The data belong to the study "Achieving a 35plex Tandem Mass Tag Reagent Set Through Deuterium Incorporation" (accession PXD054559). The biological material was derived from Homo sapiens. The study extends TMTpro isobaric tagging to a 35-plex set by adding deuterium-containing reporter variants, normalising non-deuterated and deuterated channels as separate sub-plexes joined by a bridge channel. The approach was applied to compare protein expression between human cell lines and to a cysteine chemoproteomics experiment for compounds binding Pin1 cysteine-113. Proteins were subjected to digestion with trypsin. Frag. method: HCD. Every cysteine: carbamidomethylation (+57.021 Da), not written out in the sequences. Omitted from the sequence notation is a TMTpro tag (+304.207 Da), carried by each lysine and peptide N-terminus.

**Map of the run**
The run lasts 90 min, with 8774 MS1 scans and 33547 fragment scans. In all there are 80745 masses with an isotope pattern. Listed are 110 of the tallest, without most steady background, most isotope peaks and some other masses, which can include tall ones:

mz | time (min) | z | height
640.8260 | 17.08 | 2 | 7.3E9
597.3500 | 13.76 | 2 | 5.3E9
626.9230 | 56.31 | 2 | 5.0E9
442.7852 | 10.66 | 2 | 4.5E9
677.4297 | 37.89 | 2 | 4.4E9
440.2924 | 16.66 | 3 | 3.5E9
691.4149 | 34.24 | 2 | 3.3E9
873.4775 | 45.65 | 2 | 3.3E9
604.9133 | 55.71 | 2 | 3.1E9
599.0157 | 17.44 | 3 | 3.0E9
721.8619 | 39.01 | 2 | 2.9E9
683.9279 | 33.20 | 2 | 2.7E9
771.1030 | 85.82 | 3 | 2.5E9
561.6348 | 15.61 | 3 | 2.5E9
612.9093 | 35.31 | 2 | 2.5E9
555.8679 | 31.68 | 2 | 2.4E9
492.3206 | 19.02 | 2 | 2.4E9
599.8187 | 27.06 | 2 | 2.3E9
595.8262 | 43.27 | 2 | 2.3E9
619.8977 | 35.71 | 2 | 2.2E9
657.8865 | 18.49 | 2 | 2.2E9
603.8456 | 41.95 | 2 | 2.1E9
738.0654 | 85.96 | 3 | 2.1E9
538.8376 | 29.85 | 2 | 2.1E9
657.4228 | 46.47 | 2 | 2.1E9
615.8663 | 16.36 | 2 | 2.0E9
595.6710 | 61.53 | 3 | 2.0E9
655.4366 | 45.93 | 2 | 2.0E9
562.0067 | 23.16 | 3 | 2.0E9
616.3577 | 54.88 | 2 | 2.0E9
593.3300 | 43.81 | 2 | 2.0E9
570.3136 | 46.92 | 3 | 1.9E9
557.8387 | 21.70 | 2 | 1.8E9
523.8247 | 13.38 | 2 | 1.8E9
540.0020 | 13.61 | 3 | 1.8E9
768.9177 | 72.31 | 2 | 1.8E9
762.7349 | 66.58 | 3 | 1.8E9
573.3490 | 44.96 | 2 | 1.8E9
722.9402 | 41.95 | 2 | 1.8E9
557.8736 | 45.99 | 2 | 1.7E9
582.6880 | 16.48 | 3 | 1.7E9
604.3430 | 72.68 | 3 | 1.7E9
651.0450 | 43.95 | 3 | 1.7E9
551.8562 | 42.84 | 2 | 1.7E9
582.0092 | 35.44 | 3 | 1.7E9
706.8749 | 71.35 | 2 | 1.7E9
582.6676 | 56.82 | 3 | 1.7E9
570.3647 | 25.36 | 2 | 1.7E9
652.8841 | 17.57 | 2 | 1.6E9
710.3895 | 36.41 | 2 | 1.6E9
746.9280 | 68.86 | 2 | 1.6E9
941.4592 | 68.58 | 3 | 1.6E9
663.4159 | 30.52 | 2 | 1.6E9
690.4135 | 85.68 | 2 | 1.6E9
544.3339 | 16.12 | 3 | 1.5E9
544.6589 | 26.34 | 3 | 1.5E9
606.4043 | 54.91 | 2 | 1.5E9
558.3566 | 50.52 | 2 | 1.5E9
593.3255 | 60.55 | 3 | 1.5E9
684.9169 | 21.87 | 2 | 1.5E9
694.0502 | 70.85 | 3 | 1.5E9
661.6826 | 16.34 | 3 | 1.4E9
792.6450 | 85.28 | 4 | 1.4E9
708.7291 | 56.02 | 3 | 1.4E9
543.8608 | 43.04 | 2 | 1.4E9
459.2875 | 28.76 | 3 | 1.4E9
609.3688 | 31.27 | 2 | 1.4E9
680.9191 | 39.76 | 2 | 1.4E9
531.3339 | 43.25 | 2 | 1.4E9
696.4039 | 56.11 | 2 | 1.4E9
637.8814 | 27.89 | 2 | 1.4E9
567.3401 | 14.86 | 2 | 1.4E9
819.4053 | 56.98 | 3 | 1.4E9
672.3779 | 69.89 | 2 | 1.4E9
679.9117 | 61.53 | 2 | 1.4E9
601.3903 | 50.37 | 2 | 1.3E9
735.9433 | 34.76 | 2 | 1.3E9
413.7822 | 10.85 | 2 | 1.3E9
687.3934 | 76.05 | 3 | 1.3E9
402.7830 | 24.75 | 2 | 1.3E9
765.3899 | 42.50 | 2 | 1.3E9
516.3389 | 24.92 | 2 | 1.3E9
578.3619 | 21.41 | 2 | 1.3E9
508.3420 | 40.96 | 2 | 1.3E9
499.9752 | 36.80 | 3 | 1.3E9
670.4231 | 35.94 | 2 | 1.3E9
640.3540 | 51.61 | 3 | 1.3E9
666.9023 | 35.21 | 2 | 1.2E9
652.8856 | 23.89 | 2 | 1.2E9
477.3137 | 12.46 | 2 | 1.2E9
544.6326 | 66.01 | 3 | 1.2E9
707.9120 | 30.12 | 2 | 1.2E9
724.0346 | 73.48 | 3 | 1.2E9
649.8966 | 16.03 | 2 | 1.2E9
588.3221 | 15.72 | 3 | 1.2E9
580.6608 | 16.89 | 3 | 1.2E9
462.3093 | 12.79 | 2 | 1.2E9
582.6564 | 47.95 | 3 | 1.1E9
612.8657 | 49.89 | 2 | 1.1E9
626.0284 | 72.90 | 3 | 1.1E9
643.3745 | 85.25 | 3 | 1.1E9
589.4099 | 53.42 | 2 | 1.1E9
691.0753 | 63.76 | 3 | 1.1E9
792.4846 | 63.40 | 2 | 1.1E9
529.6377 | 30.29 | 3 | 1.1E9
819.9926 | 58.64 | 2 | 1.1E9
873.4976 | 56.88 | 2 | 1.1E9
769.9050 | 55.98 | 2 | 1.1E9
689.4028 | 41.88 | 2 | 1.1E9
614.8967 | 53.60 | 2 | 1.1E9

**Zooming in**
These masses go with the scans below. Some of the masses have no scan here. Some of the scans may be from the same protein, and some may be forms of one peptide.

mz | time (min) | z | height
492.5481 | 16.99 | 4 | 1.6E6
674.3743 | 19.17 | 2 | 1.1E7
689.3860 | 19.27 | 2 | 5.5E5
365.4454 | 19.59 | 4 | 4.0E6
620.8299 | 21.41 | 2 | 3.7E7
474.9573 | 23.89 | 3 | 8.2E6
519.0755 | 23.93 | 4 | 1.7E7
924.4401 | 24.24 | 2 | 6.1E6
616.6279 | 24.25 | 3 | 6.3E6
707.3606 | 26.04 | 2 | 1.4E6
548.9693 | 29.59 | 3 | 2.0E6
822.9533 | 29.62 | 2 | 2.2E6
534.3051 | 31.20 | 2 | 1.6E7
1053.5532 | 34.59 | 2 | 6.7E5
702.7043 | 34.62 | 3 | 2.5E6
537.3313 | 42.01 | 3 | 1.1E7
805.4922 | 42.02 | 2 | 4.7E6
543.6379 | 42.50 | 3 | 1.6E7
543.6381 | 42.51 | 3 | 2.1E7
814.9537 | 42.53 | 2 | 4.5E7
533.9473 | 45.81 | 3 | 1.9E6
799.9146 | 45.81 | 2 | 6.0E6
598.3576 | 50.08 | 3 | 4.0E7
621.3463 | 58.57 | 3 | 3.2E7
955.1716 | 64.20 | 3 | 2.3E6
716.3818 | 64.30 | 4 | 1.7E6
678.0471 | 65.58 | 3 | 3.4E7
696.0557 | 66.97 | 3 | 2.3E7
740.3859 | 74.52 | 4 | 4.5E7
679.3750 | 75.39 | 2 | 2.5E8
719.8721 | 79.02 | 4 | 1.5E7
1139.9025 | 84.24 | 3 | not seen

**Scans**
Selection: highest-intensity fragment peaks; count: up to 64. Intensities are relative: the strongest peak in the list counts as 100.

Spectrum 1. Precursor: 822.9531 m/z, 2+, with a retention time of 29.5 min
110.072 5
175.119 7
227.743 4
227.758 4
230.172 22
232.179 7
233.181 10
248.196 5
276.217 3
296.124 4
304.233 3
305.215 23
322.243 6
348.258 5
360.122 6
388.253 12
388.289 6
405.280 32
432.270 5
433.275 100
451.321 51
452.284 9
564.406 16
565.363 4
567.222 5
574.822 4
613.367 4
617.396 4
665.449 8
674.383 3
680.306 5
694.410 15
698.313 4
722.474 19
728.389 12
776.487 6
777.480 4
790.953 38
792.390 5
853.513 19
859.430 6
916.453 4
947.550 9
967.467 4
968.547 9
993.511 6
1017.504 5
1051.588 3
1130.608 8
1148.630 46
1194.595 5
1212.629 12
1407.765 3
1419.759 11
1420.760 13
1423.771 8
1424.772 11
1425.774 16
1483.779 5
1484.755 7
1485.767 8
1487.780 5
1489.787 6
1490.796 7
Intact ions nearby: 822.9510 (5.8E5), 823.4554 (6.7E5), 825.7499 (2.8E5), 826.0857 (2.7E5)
Candidate peptides: {"QPM(ox)DMGTIK": "99%"}
Source protein: Bromodomain-containing protein 2 (BRD2, P25440)
Fragment matches: 451.321 y1, 564.406 y2, 665.449 y3, 722.474 y4, 853.513 y5, 968.547 y6, 1212.629 y8, 433.275 b1, 792.390 b4, 1194.595 b8, 1148.630 y8-CH4SO, 613.367 b3-CH4SO, 728.389 b4-CH4SO, 859.430 b5-CH4SO, 916.453 b6-CH4SO, 1017.504 b7-CH4SO, 405.280 a1, 790.953 precursor-CH4SO++, 360.122 internal PM(ox)D, 305.215 tag ion

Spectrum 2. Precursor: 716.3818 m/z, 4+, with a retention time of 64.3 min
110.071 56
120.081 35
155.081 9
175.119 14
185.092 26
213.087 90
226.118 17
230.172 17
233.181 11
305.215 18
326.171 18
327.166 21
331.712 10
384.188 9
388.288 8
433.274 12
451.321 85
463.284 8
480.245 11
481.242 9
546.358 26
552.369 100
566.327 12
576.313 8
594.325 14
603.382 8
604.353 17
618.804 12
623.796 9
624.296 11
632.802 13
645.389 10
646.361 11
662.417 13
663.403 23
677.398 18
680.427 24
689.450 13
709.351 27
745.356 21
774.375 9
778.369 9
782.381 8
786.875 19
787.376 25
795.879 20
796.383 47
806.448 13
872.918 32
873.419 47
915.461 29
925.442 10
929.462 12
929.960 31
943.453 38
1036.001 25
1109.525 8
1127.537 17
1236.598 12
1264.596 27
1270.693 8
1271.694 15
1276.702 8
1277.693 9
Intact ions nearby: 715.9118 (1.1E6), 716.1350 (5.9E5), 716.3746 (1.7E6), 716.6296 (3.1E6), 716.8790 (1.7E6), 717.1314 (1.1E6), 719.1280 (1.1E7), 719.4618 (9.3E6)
Candidate peptides: {"SAMDSFPSHPQTPGLPDLQTK": "99%"}
Source protein: Trinucleotide repeat-containing gene 6C protein (TNRC6C, Q9HCJ0)
Fragment matches: 451.321 y1, 552.369 y2, 680.427 y3, 463.284 b2, 594.325 b3, 709.351 b4, 796.383 b5, 943.453 b6, 1127.537 b8, 1264.596 b9, 632.802 b9++, 745.356 b11++, 795.879 b12++, 872.918 b14++, 929.462 b15++, 662.417 y3-H2O, 663.403 y3-NH3, 331.712 y3-H2O++, 576.313 b3-H2O, 778.369 b5-H2O, 925.442 b6-H2O, 1109.525 b8-H2O, 623.796 b9-H2O++, 786.875 b12-H2O++, 787.376 b12-NH3++, 566.327 a3, 915.461 a6, 1236.598 a9, 155.081 internal PG, 185.092 internal PS, 213.087 internal PD, 226.118 internal PQ, 326.171 internal LPD, 327.166 internal PQT, 384.188 internal QTPG, 480.245 internal PGLPD, 481.242 internal PQTPG, 110.071 imm H, 120.081 imm F, 305.215 tag ion, 624.296 b9-H2O++ 13C, 873.419 b14++ 13C

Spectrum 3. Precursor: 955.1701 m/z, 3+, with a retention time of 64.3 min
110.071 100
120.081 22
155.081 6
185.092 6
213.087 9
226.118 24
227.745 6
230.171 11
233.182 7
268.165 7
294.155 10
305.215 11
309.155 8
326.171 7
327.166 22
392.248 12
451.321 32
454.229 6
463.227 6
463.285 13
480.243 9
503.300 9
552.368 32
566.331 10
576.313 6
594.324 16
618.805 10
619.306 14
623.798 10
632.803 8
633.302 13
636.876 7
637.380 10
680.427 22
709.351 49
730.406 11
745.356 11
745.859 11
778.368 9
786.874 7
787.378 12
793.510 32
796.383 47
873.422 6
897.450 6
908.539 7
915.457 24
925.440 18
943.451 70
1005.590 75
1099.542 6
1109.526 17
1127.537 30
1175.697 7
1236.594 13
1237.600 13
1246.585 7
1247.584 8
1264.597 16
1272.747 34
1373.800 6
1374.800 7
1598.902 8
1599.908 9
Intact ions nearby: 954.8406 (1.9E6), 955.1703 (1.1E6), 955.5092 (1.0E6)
Candidate peptides: {"SAMDSFPSHPQTPGLPDLQTK at M+1": "90%"}
Source protein: Trinucleotide repeat-containing gene 6C protein (TNRC6C, Q9HCJ0)
Fragment matches: 451.321 y1, 552.368 y2, 680.427 y3, 793.510 y4, 908.539 y5, 1005.590 y6, 503.300 y6++, 1175.697 y8, 1272.747 y9, 636.876 y9++, 1373.800 y10, 1598.902 y12, 392.248 b1, 463.285 b2, 594.324 b3, 709.351 b4, 796.383 b5, 943.451 b6, 1127.537 b8, 1264.597 b9, 632.803 b9++, 745.356 b11++, 576.313 b3-H2O, 778.368 b5-H2O, 925.440 b6-H2O, 1109.526 b8-H2O, 1246.585 b9-H2O, 623.798 b9-H2O++, 786.874 b12-H2O++, 566.331 a3, 915.457 a6, 1099.542 a8, 1236.594 a9, 155.081 internal PG, 185.092 internal PS, 213.087 internal PD, 226.118 internal PQ, 268.165 internal PGL, 309.155 internal PQT-H2O, 326.171 internal LPD, 327.166 internal PQT, 454.229 internal PDLQ, 480.243 internal PGLPD, 110.071 imm H, 120.081 imm F, 305.215 tag ion, 633.302 b9++ 13C, 637.380 y9++ 13C, 745.859 b11++ 13C, 787.378 b12-H2O++ 13C, 1237.600 a9 13C, 1247.584 b9-H2O 13C, 1374.800 y10 13C, 1599.908 y12 13C

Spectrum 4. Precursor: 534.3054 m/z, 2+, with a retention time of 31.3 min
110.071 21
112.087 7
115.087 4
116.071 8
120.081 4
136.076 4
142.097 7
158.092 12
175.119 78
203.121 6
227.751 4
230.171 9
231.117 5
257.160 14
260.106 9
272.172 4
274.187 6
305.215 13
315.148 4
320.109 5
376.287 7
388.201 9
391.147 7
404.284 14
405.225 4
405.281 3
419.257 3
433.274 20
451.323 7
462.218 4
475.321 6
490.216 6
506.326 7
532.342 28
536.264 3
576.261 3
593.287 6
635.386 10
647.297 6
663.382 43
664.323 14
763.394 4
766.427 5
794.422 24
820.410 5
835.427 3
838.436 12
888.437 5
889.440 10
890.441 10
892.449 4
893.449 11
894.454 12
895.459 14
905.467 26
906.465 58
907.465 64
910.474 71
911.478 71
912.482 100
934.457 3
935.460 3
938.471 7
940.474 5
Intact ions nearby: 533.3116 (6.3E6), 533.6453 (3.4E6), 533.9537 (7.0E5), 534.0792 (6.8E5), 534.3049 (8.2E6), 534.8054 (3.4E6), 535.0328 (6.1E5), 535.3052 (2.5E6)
Candidate peptides: {"VAGMMVR": "99%"}
Source protein: Endoribonuclease Dicer (DICER1, Q9UPY3)
Fragment matches: 175.119 y1, 274.187 y2, 405.225 y3, 536.264 y4, 593.287 y5, 664.323 y6, 404.284 b1, 475.321 b2, 532.342 b3, 663.382 b4, 794.422 b5, 158.092 y1-NH3, 257.160 y2-NH3, 388.201 y3-NH3, 576.261 y5-NH3, 647.297 y6-NH3, 376.287 a1, 635.386 a4, 766.427 a5, 260.106 internal AGM, 320.109 internal GMM, 391.147 internal AGMM, 112.087 imm R-NH3, 305.215 tag ion

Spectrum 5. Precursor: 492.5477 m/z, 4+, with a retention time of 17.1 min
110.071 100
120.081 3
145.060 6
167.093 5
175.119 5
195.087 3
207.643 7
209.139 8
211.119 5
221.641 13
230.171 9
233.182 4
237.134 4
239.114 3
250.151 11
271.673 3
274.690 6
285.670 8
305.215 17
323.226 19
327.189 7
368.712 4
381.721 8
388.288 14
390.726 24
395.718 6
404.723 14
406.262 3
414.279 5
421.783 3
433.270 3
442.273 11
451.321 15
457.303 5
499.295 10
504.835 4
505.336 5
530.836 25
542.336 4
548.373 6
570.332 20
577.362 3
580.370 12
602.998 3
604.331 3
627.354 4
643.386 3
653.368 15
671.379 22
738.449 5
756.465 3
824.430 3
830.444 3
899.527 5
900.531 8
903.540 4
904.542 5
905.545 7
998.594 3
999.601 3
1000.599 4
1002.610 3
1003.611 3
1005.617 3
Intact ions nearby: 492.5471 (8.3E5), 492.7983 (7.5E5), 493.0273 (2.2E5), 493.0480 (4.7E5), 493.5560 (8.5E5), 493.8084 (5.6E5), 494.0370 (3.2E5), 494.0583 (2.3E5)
Candidate peptides: unknown

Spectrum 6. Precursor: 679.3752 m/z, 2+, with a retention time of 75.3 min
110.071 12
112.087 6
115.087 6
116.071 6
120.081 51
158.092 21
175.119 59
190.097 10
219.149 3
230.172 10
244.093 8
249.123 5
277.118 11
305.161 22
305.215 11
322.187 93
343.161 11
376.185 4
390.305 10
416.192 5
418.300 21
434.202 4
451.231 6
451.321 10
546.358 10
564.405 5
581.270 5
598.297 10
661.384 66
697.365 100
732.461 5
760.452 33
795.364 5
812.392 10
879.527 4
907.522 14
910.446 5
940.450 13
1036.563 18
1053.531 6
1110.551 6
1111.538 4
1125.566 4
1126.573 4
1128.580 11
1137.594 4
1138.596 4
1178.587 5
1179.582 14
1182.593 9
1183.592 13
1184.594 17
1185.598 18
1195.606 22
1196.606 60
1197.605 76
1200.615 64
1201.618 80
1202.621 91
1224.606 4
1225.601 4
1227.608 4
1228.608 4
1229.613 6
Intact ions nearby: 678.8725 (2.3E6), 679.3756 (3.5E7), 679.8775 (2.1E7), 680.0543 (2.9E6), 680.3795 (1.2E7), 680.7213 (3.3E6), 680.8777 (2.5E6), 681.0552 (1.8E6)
Candidate peptides: {"LQDVFEFR": "99%"}
Source protein: Bromodomain-containing protein 2 (BRD2, P25440)
Fragment matches: 175.119 y1, 322.187 y2, 451.231 y3, 598.297 y4, 697.365 y5, 812.392 y6, 940.450 y7, 418.300 b1, 546.358 b2, 661.384 b3, 760.452 b4, 907.522 b5, 1036.563 b6, 158.092 y1-NH3, 305.161 y2-NH3, 434.202 y3-NH3, 581.270 y4-NH3, 795.364 y6-NH3, 390.305 a1, 732.461 a4, 879.527 a5, 244.093 internal QD, 249.123 internal FE-CO, 277.118 internal FE, 343.161 internal QDV, 376.185 internal VFE, 112.087 imm R-NH3, 120.081 imm F, 305.215 tag ion

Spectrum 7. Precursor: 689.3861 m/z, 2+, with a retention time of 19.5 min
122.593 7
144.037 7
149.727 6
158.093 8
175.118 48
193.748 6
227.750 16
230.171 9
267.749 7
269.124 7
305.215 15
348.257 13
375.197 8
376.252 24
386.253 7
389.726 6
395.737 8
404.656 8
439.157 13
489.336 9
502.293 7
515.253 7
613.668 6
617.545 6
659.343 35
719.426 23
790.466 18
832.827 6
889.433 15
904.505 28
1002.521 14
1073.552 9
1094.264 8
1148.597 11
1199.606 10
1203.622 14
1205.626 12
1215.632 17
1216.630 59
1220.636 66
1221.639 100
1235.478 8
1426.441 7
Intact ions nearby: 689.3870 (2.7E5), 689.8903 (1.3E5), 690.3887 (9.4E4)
Candidate peptides: {"AITEANVAER": "99%"}
Source protein: Alpha-mannosidase 2x (MAN2A2, P49641)
Fragment matches: 175.118 y1, 375.197 y3, 659.343 y6, 889.433 y8, 1002.521 y9, 376.252 b1, 489.336 b2, 719.426 b4, 790.466 b5, 904.505 b6, 158.093 y1-NH3, 348.257 a1, 305.215 tag ion

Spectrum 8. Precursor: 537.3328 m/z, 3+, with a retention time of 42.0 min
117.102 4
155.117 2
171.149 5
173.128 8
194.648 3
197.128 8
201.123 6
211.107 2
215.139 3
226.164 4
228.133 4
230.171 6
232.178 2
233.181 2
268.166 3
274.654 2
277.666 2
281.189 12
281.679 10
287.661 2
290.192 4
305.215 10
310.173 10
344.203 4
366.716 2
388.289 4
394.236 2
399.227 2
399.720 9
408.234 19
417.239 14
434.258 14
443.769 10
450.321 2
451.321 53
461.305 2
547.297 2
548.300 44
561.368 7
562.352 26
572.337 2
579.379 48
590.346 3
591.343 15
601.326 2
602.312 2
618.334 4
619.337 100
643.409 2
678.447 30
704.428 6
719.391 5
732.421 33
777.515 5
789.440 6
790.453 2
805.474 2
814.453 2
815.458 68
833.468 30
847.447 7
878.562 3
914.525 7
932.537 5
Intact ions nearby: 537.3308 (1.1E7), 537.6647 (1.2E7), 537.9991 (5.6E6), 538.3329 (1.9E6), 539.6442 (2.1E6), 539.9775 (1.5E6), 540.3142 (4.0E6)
Candidate peptides: {"ENALTVVQK": "99%"}
Source protein: Isoform 3 of Ligand-dependent corepressor (LCOR, Q96JN0-3)
Fragment matches: 451.321 y1, 226.164 y1++, 579.379 y2, 290.192 y2++, 678.447 y3, 777.515 y4, 878.562 y5, 434.258 b1, 548.300 b2, 619.337 b3, 732.421 b4, 833.468 b5, 932.537 b6, 561.368 y2-H2O, 562.352 y2-NH3, 281.679 y2-NH3++, 601.326 b3-H2O, 602.312 b3-NH3, 815.458 b5-H2O, 914.525 b6-H2O, 591.343 a3, 704.428 a4, 805.474 a5, 173.128 internal TV-CO, 197.128 internal LT-H2O, 201.123 internal TV, 215.139 internal LT, 228.133 internal VQ, 305.215 tag ion

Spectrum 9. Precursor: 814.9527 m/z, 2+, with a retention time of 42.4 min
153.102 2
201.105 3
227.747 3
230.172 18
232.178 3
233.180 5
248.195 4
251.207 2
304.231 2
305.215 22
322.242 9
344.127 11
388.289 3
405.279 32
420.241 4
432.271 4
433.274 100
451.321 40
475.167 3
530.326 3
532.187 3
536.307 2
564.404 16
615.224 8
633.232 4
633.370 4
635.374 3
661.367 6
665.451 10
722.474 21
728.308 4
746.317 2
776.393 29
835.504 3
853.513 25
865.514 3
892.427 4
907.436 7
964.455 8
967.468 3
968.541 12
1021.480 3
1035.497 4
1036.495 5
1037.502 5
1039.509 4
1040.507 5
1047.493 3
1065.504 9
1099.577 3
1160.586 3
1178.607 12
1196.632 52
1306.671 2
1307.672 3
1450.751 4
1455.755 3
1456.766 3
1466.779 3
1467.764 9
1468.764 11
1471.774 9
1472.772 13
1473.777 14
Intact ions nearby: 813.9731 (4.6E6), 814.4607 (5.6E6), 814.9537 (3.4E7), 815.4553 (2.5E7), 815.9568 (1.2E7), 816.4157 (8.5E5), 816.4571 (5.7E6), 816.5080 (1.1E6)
Compared with scan 1, the neutral mass is about 16.00 Da lighter. Recurring here: that scan's b1, y1, y2, y3, y4, y5 and y6. Moved by the same mass: scan 1's b4 to 776.393, y8 to 1196.632.
Candidate peptides: {"QPMDMGTIK": "99%"}
Source protein: Bromodomain-containing protein 2 (BRD2, P25440)
Fragment matches: 451.321 y1, 564.404 y2, 665.451 y3, 722.474 y4, 853.513 y5, 968.541 y6, 1099.577 y7, 1196.632 y8, 433.274 b1, 530.326 b2, 661.367 b3, 776.393 b4, 907.436 b5, 964.455 b6, 1065.504 b7, 835.504 y5-H2O, 1047.493 b7-H2O, 1160.586 b8-H2O, 405.279 a1, 633.370 a3, 1037.502 a7, 344.127 internal PMD, 475.167 internal PMDM, 532.187 internal PMDMG, 305.215 tag ion

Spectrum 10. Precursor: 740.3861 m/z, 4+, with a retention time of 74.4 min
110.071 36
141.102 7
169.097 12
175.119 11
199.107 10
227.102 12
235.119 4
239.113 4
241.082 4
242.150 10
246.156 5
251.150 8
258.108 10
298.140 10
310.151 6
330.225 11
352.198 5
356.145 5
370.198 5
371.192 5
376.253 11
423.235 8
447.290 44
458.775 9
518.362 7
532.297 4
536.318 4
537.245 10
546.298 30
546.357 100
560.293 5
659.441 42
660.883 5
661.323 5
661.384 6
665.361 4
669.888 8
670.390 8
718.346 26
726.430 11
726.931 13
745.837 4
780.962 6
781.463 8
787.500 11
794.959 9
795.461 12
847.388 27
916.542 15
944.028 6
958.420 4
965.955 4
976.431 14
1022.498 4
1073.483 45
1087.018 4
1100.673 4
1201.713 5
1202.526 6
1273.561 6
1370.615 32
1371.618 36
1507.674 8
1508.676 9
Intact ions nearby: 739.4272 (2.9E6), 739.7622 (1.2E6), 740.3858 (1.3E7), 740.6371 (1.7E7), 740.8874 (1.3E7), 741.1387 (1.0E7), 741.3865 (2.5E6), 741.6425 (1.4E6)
Candidate peptides: {"AAVLQELATHLHPAEPEEGDSNVAR": "99%"}
Source protein: Protein LRATD2 (LRATD2, Q96KN1)
Fragment matches: 175.119 y1, 246.156 y2, 546.298 y5, 661.323 y6, 718.346 y7, 847.388 y8, 976.431 y9, 1073.483 y10, 537.245 y10++, 1202.526 y11, 1273.561 y12, 1370.615 y13, 1507.674 y14, 376.253 b1, 447.290 b2, 546.357 b3, 659.441 b4, 787.500 b5, 916.542 b6, 1201.713 b9, 669.888 b10++, 726.430 b11++, 794.959 b12++, 958.420 y9-H2O, 660.883 b10-H2O++, 518.362 a3, 141.102 internal PA-CO, 169.097 internal PA, 199.107 internal EP-CO, 227.102 internal EP, 235.119 internal HP, 239.113 internal TH, 242.150 internal LQ, 251.150 internal HL, 258.108 internal QE, 298.140 internal PAE, 310.151 internal ATH, 352.198 internal THL, 356.145 internal EPE, 371.192 internal LQE, 423.235 internal LATH, 110.071 imm H, 661.384 b10-H2O++ 13C, 670.390 b10++ 13C, 726.931 b11++ 13C, 795.461 b12++ 13C, 1371.618 y13 13C, 1508.676 y14 13C

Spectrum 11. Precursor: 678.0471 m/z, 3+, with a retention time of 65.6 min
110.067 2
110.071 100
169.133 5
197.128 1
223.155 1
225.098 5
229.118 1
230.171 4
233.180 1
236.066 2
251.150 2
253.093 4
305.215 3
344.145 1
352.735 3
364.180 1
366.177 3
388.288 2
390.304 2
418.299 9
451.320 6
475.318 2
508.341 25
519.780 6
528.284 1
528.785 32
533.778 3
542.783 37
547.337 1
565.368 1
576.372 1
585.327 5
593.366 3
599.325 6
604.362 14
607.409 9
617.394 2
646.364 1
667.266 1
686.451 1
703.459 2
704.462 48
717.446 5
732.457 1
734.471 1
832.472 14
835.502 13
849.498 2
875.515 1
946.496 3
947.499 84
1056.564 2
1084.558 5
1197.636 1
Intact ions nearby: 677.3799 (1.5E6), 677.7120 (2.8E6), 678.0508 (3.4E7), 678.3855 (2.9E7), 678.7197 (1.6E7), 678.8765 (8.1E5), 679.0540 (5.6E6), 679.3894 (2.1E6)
Candidate peptides: {"IGELDDHLMPVGK": "90%"}
Source protein: Endoribonuclease Dicer (DICER1, Q9UPY3)
Fragment matches: 451.320 y1, 508.341 y2, 607.409 y3, 704.462 y4, 352.735 y4++, 835.502 y5, 418.299 b1, 475.318 b2, 604.362 b3, 717.446 b4, 832.472 b5, 947.499 b6, 1084.558 b7, 542.783 b7++, 1197.636 b8, 599.325 b8++, 686.451 y4-H2O, 533.778 b7-H2O++, 390.304 a1, 576.372 a3, 1056.564 a7, 169.133 internal PV-CO, 197.128 internal PV, 223.155 internal HL-CO, 225.098 internal DH-CO, 229.118 internal LD, 251.150 internal HL, 253.093 internal DH, 344.145 internal LDD, 366.177 internal DHL, 110.071 imm H, 305.215 tag ion

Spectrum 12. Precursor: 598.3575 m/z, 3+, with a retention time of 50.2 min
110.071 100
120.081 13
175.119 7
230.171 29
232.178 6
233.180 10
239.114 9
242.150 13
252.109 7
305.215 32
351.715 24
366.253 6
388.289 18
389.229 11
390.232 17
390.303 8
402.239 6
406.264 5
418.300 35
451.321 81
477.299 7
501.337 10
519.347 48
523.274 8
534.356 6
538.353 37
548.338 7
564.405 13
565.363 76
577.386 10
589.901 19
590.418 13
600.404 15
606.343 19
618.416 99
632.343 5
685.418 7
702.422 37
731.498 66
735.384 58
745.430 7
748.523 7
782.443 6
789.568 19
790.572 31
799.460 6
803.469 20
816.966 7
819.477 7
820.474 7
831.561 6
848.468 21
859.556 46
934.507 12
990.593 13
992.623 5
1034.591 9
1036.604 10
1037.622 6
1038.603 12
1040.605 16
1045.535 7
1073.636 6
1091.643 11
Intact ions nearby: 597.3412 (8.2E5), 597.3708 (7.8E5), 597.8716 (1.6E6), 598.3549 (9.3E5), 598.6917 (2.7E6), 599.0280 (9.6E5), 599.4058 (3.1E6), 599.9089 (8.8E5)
Candidate peptides: {"LTVLQMTHNK": "99%"}
Source protein: Optineurin (OPTN, Q96CV9)
Fragment matches: 451.321 y1, 565.363 y2, 702.422 y3, 351.715 y3++, 803.469 y4, 402.239 y4++, 934.507 y5, 418.300 b1, 519.347 b2, 618.416 b3, 731.498 b4, 859.556 b5, 990.593 b6, 1091.643 b7, 548.338 y2-NH3, 1045.535 y6-NH3, 523.274 y6-NH3++, 501.337 b2-H2O, 600.404 b3-H2O, 1073.636 b7-H2O, 606.343 b8-NH3++, 390.303 a1, 590.418 a3, 831.561 a5, 239.114 internal TH, 242.150 internal LQ, 252.109 internal HN, 110.071 imm H, 305.215 tag ion

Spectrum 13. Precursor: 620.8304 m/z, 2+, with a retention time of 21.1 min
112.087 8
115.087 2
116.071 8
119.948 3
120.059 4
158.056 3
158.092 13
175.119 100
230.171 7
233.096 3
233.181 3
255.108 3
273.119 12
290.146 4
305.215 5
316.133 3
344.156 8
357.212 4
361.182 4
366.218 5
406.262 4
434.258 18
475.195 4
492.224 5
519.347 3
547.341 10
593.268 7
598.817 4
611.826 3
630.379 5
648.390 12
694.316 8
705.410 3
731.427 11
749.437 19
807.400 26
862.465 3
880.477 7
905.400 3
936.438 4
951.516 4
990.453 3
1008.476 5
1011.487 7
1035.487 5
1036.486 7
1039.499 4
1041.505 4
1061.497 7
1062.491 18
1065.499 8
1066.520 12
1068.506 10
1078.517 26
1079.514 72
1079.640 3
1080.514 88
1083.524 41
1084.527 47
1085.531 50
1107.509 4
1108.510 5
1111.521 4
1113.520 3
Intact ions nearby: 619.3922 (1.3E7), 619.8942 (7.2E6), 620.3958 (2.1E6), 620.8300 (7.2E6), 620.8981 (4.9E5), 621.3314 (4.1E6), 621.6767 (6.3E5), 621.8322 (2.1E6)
Candidate peptides: {"EITTMADR": "99%"}
Source protein: Transcription initiation factor IIB (GTF2B, Q00403)
Fragment matches: 175.119 y1, 290.146 y2, 361.182 y3, 492.224 y4, 593.268 y5, 694.316 y6, 807.400 y7, 434.258 b1, 547.341 b2, 648.390 b3, 749.437 b4, 880.477 b5, 951.516 b6, 158.092 y1-NH3, 273.119 y2-NH3, 344.156 y3-NH3, 475.195 y4-NH3, 630.379 b3-H2O, 731.427 b4-H2O, 862.465 b5-H2O, 406.262 a1, 519.347 a2, 611.826 precursor-H2O++, 112.087 imm R-NH3, 305.215 tag ion

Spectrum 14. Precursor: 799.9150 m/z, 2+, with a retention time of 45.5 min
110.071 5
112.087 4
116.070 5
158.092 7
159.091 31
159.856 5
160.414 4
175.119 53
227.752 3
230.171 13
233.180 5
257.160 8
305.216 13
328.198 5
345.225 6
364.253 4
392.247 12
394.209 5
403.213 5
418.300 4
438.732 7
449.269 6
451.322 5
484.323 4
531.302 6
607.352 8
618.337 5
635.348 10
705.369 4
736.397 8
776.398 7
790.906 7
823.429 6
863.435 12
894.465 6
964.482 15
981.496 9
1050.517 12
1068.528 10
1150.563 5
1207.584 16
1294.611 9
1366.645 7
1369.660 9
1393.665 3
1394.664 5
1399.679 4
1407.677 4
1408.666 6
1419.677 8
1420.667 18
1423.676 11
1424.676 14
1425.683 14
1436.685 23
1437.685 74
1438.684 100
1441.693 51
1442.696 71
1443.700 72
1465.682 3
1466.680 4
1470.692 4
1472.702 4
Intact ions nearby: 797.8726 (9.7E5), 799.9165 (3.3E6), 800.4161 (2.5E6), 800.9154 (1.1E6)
Candidate peptides: {"SGWTSASSWAVR": "99%"}
Source protein: Protein SCAF11 (SCAF11, Q99590)
Fragment matches: 175.119 y1, 345.225 y3, 531.302 y4, 618.337 y5, 705.369 y6, 776.398 y7, 863.435 y8, 964.482 y9, 1150.563 y10, 1207.584 y11, 392.247 b1, 449.269 b2, 635.348 b3, 736.397 b4, 823.429 b5, 894.465 b6, 981.496 b7, 1068.528 b8, 158.092 y1-NH3, 257.160 y2-NH3, 328.198 y3-NH3, 1050.517 b8-H2O, 364.253 a1, 607.352 a3, 790.906 precursor-H2O++, 112.087 imm R-NH3, 159.091 imm W, 305.216 tag ion

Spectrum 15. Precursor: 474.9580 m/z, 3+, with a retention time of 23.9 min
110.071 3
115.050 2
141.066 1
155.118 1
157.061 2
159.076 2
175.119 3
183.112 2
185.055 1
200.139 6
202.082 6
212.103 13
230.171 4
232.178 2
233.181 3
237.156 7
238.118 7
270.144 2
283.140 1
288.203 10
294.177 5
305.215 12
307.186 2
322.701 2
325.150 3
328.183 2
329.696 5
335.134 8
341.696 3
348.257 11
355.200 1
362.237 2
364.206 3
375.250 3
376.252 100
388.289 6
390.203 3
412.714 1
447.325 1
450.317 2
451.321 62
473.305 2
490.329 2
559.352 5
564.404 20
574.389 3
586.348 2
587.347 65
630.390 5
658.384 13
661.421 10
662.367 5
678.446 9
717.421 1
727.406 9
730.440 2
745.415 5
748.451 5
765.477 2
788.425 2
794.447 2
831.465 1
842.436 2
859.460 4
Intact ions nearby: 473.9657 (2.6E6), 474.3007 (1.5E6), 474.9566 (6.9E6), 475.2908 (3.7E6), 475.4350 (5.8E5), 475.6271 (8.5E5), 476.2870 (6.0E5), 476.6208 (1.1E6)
Candidate peptides: {"APNASNLK": "99%"}
Source protein: Nuclear factor NF-kappa-B p105 subunit (NFKB1, P19838)
Fragment matches: 451.321 y1, 564.404 y2, 678.446 y3, 765.477 y4, 376.252 b1, 473.305 b2, 587.347 b3, 658.384 b4, 745.415 b5, 859.460 b6, 661.421 y3-NH3, 748.451 y4-NH3, 727.406 b5-H2O, 842.436 b6-NH3, 348.257 a1, 559.352 a3, 630.390 a4, 717.421 a5, 831.465 a6, 141.066 internal AS-H2O, 159.076 internal AS, 202.082 internal SN, 212.103 internal PN, 283.140 internal PNA, 305.215 tag ion

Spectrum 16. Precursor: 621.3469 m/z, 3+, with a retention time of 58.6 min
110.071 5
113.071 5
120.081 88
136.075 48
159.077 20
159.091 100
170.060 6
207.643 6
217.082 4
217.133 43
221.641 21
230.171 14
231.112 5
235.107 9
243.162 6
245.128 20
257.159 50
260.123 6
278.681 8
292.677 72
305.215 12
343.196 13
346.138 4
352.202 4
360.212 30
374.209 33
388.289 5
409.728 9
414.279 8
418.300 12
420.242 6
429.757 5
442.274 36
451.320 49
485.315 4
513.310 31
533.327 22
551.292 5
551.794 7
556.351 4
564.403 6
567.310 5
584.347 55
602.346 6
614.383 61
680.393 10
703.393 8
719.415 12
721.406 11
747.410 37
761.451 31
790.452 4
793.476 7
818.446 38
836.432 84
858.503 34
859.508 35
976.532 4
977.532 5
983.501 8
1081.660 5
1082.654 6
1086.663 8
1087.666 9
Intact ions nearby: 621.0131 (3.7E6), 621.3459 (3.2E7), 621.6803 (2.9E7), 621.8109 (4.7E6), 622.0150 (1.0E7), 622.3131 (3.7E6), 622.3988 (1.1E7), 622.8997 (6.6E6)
Candidate peptides: {"HAAYAWPFYK": "99%"}
Source protein: Bromodomain-containing protein 2 (BRD2, P25440) (or a close relative)
Fragment matches: 451.320 y1, 614.383 y2, 761.451 y3, 858.503 y4, 429.757 y4++, 442.274 b1, 221.641 b1++, 513.310 b2, 257.159 b2++, 584.347 b3, 292.677 b3++, 747.410 b4, 374.209 b4++, 818.446 b5, 409.728 b5++, 551.292 b7++, 414.279 a1, 485.315 a2, 556.351 a3, 719.415 a4, 790.452 a5, 217.133 internal PF-CO, 235.107 internal AY, 245.128 internal PF, 110.071 imm H, 120.081 imm F, 136.075 imm Y, 159.091 imm W, 305.215 tag ion, 859.508 y4 13C

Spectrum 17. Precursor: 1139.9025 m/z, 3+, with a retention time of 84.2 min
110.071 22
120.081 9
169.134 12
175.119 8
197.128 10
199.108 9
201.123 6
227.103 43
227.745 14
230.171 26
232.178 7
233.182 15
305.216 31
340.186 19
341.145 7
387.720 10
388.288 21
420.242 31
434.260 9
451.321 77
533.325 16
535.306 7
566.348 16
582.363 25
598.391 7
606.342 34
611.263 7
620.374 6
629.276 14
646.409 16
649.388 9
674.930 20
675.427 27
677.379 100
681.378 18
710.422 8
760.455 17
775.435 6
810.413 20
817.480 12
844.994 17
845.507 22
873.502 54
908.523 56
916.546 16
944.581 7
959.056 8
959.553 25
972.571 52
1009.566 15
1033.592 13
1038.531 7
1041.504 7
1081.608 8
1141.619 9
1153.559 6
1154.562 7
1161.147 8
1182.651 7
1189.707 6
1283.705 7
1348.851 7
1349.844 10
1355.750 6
Candidate peptides: {"ETAAPVVPELSSDIDSSNFDDIEDDK at M+1": "85%", "none of these": "15%"}
Source protein: Rho-associated protein kinase 2 (ROCK2, O75116)
Fragment matches: 451.321 y1, 566.348 y2, 681.378 y3, 810.413 y4, 1038.531 y6, 1153.559 y7, 434.260 b1, 535.306 b2, 606.342 b3, 677.379 b4, 873.502 b6, 972.571 b7, 649.388 a4, 845.507 a6, 944.581 a7, 340.186 internal PEL, 629.276 internal PELSSD, 120.081 imm F, 305.216 tag ion, 1154.562 y7 13C

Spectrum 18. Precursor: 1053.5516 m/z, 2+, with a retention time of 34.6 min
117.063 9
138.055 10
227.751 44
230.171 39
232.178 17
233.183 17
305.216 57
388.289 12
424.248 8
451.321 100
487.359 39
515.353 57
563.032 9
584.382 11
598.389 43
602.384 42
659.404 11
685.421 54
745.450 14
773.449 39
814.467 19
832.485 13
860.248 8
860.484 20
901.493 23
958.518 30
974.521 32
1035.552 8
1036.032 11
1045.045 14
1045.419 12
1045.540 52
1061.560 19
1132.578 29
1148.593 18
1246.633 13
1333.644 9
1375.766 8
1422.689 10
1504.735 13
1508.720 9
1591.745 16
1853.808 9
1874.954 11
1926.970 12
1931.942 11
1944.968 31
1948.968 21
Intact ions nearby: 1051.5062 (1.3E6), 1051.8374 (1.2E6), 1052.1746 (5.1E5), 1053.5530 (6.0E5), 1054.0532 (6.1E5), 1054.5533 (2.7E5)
Candidate peptides: {"PLSGNSNSSGSESFK": "99%"}
Source protein: Protein SCAF11 (SCAF11, Q99590)
Fragment matches: 451.321 y1, 598.389 y2, 685.421 y3, 814.467 y4, 901.493 y5, 958.518 y6, 1045.540 y7, 1132.578 y8, 1246.633 y9, 1333.644 y10, 1504.735 y12, 1591.745 y13, 515.353 b2, 602.384 b3, 659.404 b4, 773.449 b5, 860.484 b6, 974.521 b7, 1061.560 b8, 1148.593 b9, 1508.720 b13, 584.382 b3-H2O, 487.359 a2, 745.450 a5, 832.485 a6, 1045.045 precursor-NH3++, 305.216 tag ion

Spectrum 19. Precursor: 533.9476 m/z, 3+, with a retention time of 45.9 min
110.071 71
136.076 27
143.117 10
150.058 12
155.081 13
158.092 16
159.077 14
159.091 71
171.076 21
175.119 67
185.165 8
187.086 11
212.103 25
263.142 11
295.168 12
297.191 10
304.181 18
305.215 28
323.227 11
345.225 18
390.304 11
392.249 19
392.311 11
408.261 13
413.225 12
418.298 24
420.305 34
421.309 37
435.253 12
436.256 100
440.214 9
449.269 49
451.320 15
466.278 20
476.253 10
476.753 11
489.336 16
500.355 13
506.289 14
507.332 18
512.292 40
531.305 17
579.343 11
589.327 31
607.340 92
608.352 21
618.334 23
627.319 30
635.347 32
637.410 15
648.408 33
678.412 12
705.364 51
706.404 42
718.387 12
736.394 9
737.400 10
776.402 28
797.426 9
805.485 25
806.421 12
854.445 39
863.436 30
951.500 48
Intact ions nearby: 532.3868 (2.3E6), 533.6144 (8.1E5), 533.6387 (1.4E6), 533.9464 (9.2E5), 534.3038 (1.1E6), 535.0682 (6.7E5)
Candidate peptides: {"SGWTSASSWAVR at M+1": "99%"}
Source protein: Protein SCAF11 (SCAF11, Q99590)
Fragment matches: 175.119 y1, 345.225 y3, 531.305 y4, 618.334 y5, 705.364 y6, 776.402 y7, 863.436 y8, 392.249 b1, 449.269 b2, 635.347 b3, 736.394 b4, 158.092 y1-NH3, 718.387 b4-H2O, 159.091 imm W, 305.215 tag ion, 737.400 b4 13C

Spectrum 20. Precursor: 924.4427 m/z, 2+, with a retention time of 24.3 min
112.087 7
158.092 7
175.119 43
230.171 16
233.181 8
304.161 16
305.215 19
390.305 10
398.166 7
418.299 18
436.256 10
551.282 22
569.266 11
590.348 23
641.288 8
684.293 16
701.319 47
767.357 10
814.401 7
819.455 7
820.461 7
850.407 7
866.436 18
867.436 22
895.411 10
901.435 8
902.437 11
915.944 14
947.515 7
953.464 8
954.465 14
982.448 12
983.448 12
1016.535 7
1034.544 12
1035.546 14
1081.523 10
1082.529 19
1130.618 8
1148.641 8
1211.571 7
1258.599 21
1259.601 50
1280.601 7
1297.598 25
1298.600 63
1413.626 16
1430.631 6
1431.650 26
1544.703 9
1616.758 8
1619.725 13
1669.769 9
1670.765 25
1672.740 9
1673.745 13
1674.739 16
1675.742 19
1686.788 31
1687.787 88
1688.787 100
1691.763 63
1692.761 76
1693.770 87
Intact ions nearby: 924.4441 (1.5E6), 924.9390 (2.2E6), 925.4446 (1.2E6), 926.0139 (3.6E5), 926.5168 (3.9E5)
Candidate peptides: {"MDSEQSPSIGYSSR": "99%"}
Source protein: Endoribonuclease Dicer (DICER1, Q9UPY3)
Fragment matches: 175.119 y1, 569.266 y5, 866.436 y8, 953.464 y9, 1081.523 y10, 1297.598 y12, 436.256 b1, 551.282 b2, 767.357 b4, 895.411 b5, 982.448 b6, 1673.745 b13, 158.092 y1-NH3, 112.087 imm R-NH3, 305.215 tag ion, 983.448 b6 13C, 1674.739 b13 13C, 1675.742 b13 13C2

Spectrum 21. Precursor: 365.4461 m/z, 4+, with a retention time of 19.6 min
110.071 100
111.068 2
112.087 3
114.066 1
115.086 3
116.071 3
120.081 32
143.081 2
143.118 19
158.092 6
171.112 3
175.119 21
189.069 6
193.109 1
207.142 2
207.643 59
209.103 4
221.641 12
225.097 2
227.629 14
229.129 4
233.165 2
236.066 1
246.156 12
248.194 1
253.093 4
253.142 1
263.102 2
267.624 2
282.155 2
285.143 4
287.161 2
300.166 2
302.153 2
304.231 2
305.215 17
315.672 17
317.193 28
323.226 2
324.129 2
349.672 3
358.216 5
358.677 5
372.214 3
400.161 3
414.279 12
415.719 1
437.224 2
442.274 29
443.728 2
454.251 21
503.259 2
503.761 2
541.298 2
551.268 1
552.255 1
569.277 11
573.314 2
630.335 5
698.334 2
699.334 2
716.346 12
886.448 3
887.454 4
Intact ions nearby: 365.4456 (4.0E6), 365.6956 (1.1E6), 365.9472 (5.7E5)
Candidate peptides: {"HMGLFDHAAR": "99%"}
Source protein: Isocitrate dehydrogenase [NAD] subunit alpha, mitochondrial (IDH3A, P50213)
Fragment matches: 175.119 y1, 246.156 y2, 317.193 y3, 454.251 y4, 227.629 y4++, 569.277 y5, 285.143 y5++, 716.346 y6, 358.677 y6++, 886.448 y8, 443.728 y8++, 442.274 b1, 221.641 b1++, 573.314 b2, 287.161 b2++, 630.335 b3, 315.672 b3++, 372.214 b4++, 503.259 b6++, 158.092 y1-NH3, 229.129 y2-NH3, 300.166 y3-NH3, 437.224 y4-NH3, 551.268 y5-H2O, 552.255 y5-NH3, 698.334 y6-H2O, 349.672 y6-H2O++, 414.279 a1, 115.086 internal AA-CO, 143.081 internal AA, 143.118 internal GL-CO, 171.112 internal GL, 189.069 internal MG, 209.103 internal HA, 225.097 internal DH-CO, 253.093 internal DH, 263.102 internal FD, 302.153 internal MGL, 324.129 internal DHA, 400.161 internal FDH, 110.071 imm H, 112.087 imm R-NH3, 120.081 imm F, 305.215 tag ion, 503.761 b6++ 13C

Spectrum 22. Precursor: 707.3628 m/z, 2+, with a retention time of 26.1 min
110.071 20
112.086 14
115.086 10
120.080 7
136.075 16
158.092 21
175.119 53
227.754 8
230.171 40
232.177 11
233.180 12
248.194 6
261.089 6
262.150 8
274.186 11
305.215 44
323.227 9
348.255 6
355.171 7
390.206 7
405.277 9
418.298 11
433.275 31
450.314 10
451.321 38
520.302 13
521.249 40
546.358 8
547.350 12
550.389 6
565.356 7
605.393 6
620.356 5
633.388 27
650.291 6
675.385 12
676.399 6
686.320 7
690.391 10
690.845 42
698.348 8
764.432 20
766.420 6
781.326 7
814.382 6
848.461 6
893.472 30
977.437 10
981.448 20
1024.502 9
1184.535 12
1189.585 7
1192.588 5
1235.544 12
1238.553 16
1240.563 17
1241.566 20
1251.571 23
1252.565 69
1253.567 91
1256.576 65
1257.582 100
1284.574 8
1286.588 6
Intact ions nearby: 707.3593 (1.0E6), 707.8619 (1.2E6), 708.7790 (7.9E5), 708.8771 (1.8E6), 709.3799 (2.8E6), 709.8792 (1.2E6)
Candidate peptides: {"QSLMEMQSR": "99%"}
Source protein: Optineurin (OPTN, Q96CV9)
Fragment matches: 175.119 y1, 262.150 y2, 390.206 y3, 521.249 y4, 650.291 y5, 781.326 y6, 981.448 y8, 433.275 b1, 520.302 b2, 633.388 b3, 764.432 b4, 893.472 b5, 1024.502 b6, 158.092 y1-NH3, 405.277 a1, 605.393 a3, 698.348 precursor-H2O++, 112.086 imm R-NH3, 305.215 tag ion

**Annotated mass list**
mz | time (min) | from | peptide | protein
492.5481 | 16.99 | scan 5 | not assigned | -
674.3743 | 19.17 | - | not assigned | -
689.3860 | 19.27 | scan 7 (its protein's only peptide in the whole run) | AITEANVAER | MAN2A2 (rests on one peptide)
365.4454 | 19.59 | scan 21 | HMGLFDHAAR | IDH3A
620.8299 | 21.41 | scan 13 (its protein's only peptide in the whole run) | EITTMADR | GTF2B (rests on one peptide)
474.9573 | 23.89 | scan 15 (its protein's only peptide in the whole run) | APNASNLK | NFKB1 (rests on one peptide)
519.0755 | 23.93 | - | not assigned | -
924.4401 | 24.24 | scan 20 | MDSEQSPSIGYSSR | DICER1
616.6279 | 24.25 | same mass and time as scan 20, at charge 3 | MDSEQSPSIGYSSR | DICER1
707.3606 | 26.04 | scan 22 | QSLMEMQSR | OPTN
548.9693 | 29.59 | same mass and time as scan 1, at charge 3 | QPM(ox)DMGTIK | BRD2
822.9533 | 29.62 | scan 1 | QPM(ox)DMGTIK | BRD2
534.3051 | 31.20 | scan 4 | VAGMMVR | DICER1
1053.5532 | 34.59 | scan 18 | PLSGNSNSSGSESFK | SCAF11
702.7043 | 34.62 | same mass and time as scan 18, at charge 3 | PLSGNSNSSGSESFK | SCAF11
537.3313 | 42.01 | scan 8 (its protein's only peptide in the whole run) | ENALTVVQK | LCOR (rests on one peptide)
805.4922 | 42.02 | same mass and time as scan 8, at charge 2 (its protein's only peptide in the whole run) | ENALTVVQK | LCOR (rests on one peptide)
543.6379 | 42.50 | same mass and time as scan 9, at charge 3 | QPMDMGTIK | BRD2
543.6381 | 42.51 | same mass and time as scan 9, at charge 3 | QPMDMGTIK | BRD2
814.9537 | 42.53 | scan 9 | QPMDMGTIK | BRD2
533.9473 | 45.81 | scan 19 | SGWTSASSWAVR at M+1 | SCAF11
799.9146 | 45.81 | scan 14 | SGWTSASSWAVR | SCAF11
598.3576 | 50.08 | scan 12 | LTVLQMTHNK | OPTN
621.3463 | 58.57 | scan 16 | HAAYAWPFYK | BRD2 (or a close relative)
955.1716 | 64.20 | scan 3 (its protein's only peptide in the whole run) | SAMDSFPSHPQTPGLPDLQTK at M+1 | TNRC6C (rests on one peptide)
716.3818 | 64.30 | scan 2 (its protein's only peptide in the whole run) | SAMDSFPSHPQTPGLPDLQTK | TNRC6C (rests on one peptide)
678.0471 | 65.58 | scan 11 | IGELDDHLMPVGK | DICER1
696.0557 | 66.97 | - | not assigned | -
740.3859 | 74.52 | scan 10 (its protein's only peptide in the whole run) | AAVLQELATHLHPAEPEEGDSNVAR | LRATD2 (rests on one peptide)
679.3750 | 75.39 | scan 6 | LQDVFEFR | BRD2
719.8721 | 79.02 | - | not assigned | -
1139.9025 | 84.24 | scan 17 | ETAAPVVPELSSDIDSSNFDDIEDDK at M+1 | ROCK2

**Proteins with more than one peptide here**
- Scans 1, 6, 9 and 16: 3 peptides of Bromodomain-containing protein 2 (BRD2, P25440). These scans cover residues 119-127, 365-374 and 442-449 of its 801 residues. 1 of the peptides could also come from a close relative.
- Scans 4, 11 and 20: 3 peptides of Endoribonuclease Dicer (DICER1, Q9UPY3). These scans cover residues 321-327, 705-717 and 1275-1288 of its 1922 residues.
- Scans 12 and 22: 2 peptides of Optineurin (OPTN, Q96CV9). These scans cover residues 386-395 and 512-520 of its 577 residues.
- Scans 14, 18 and 19: 2 peptides of Protein SCAF11 (SCAF11, Q99590). These scans cover residues 1102-1116 and 1140-1151 of its 1463 residues.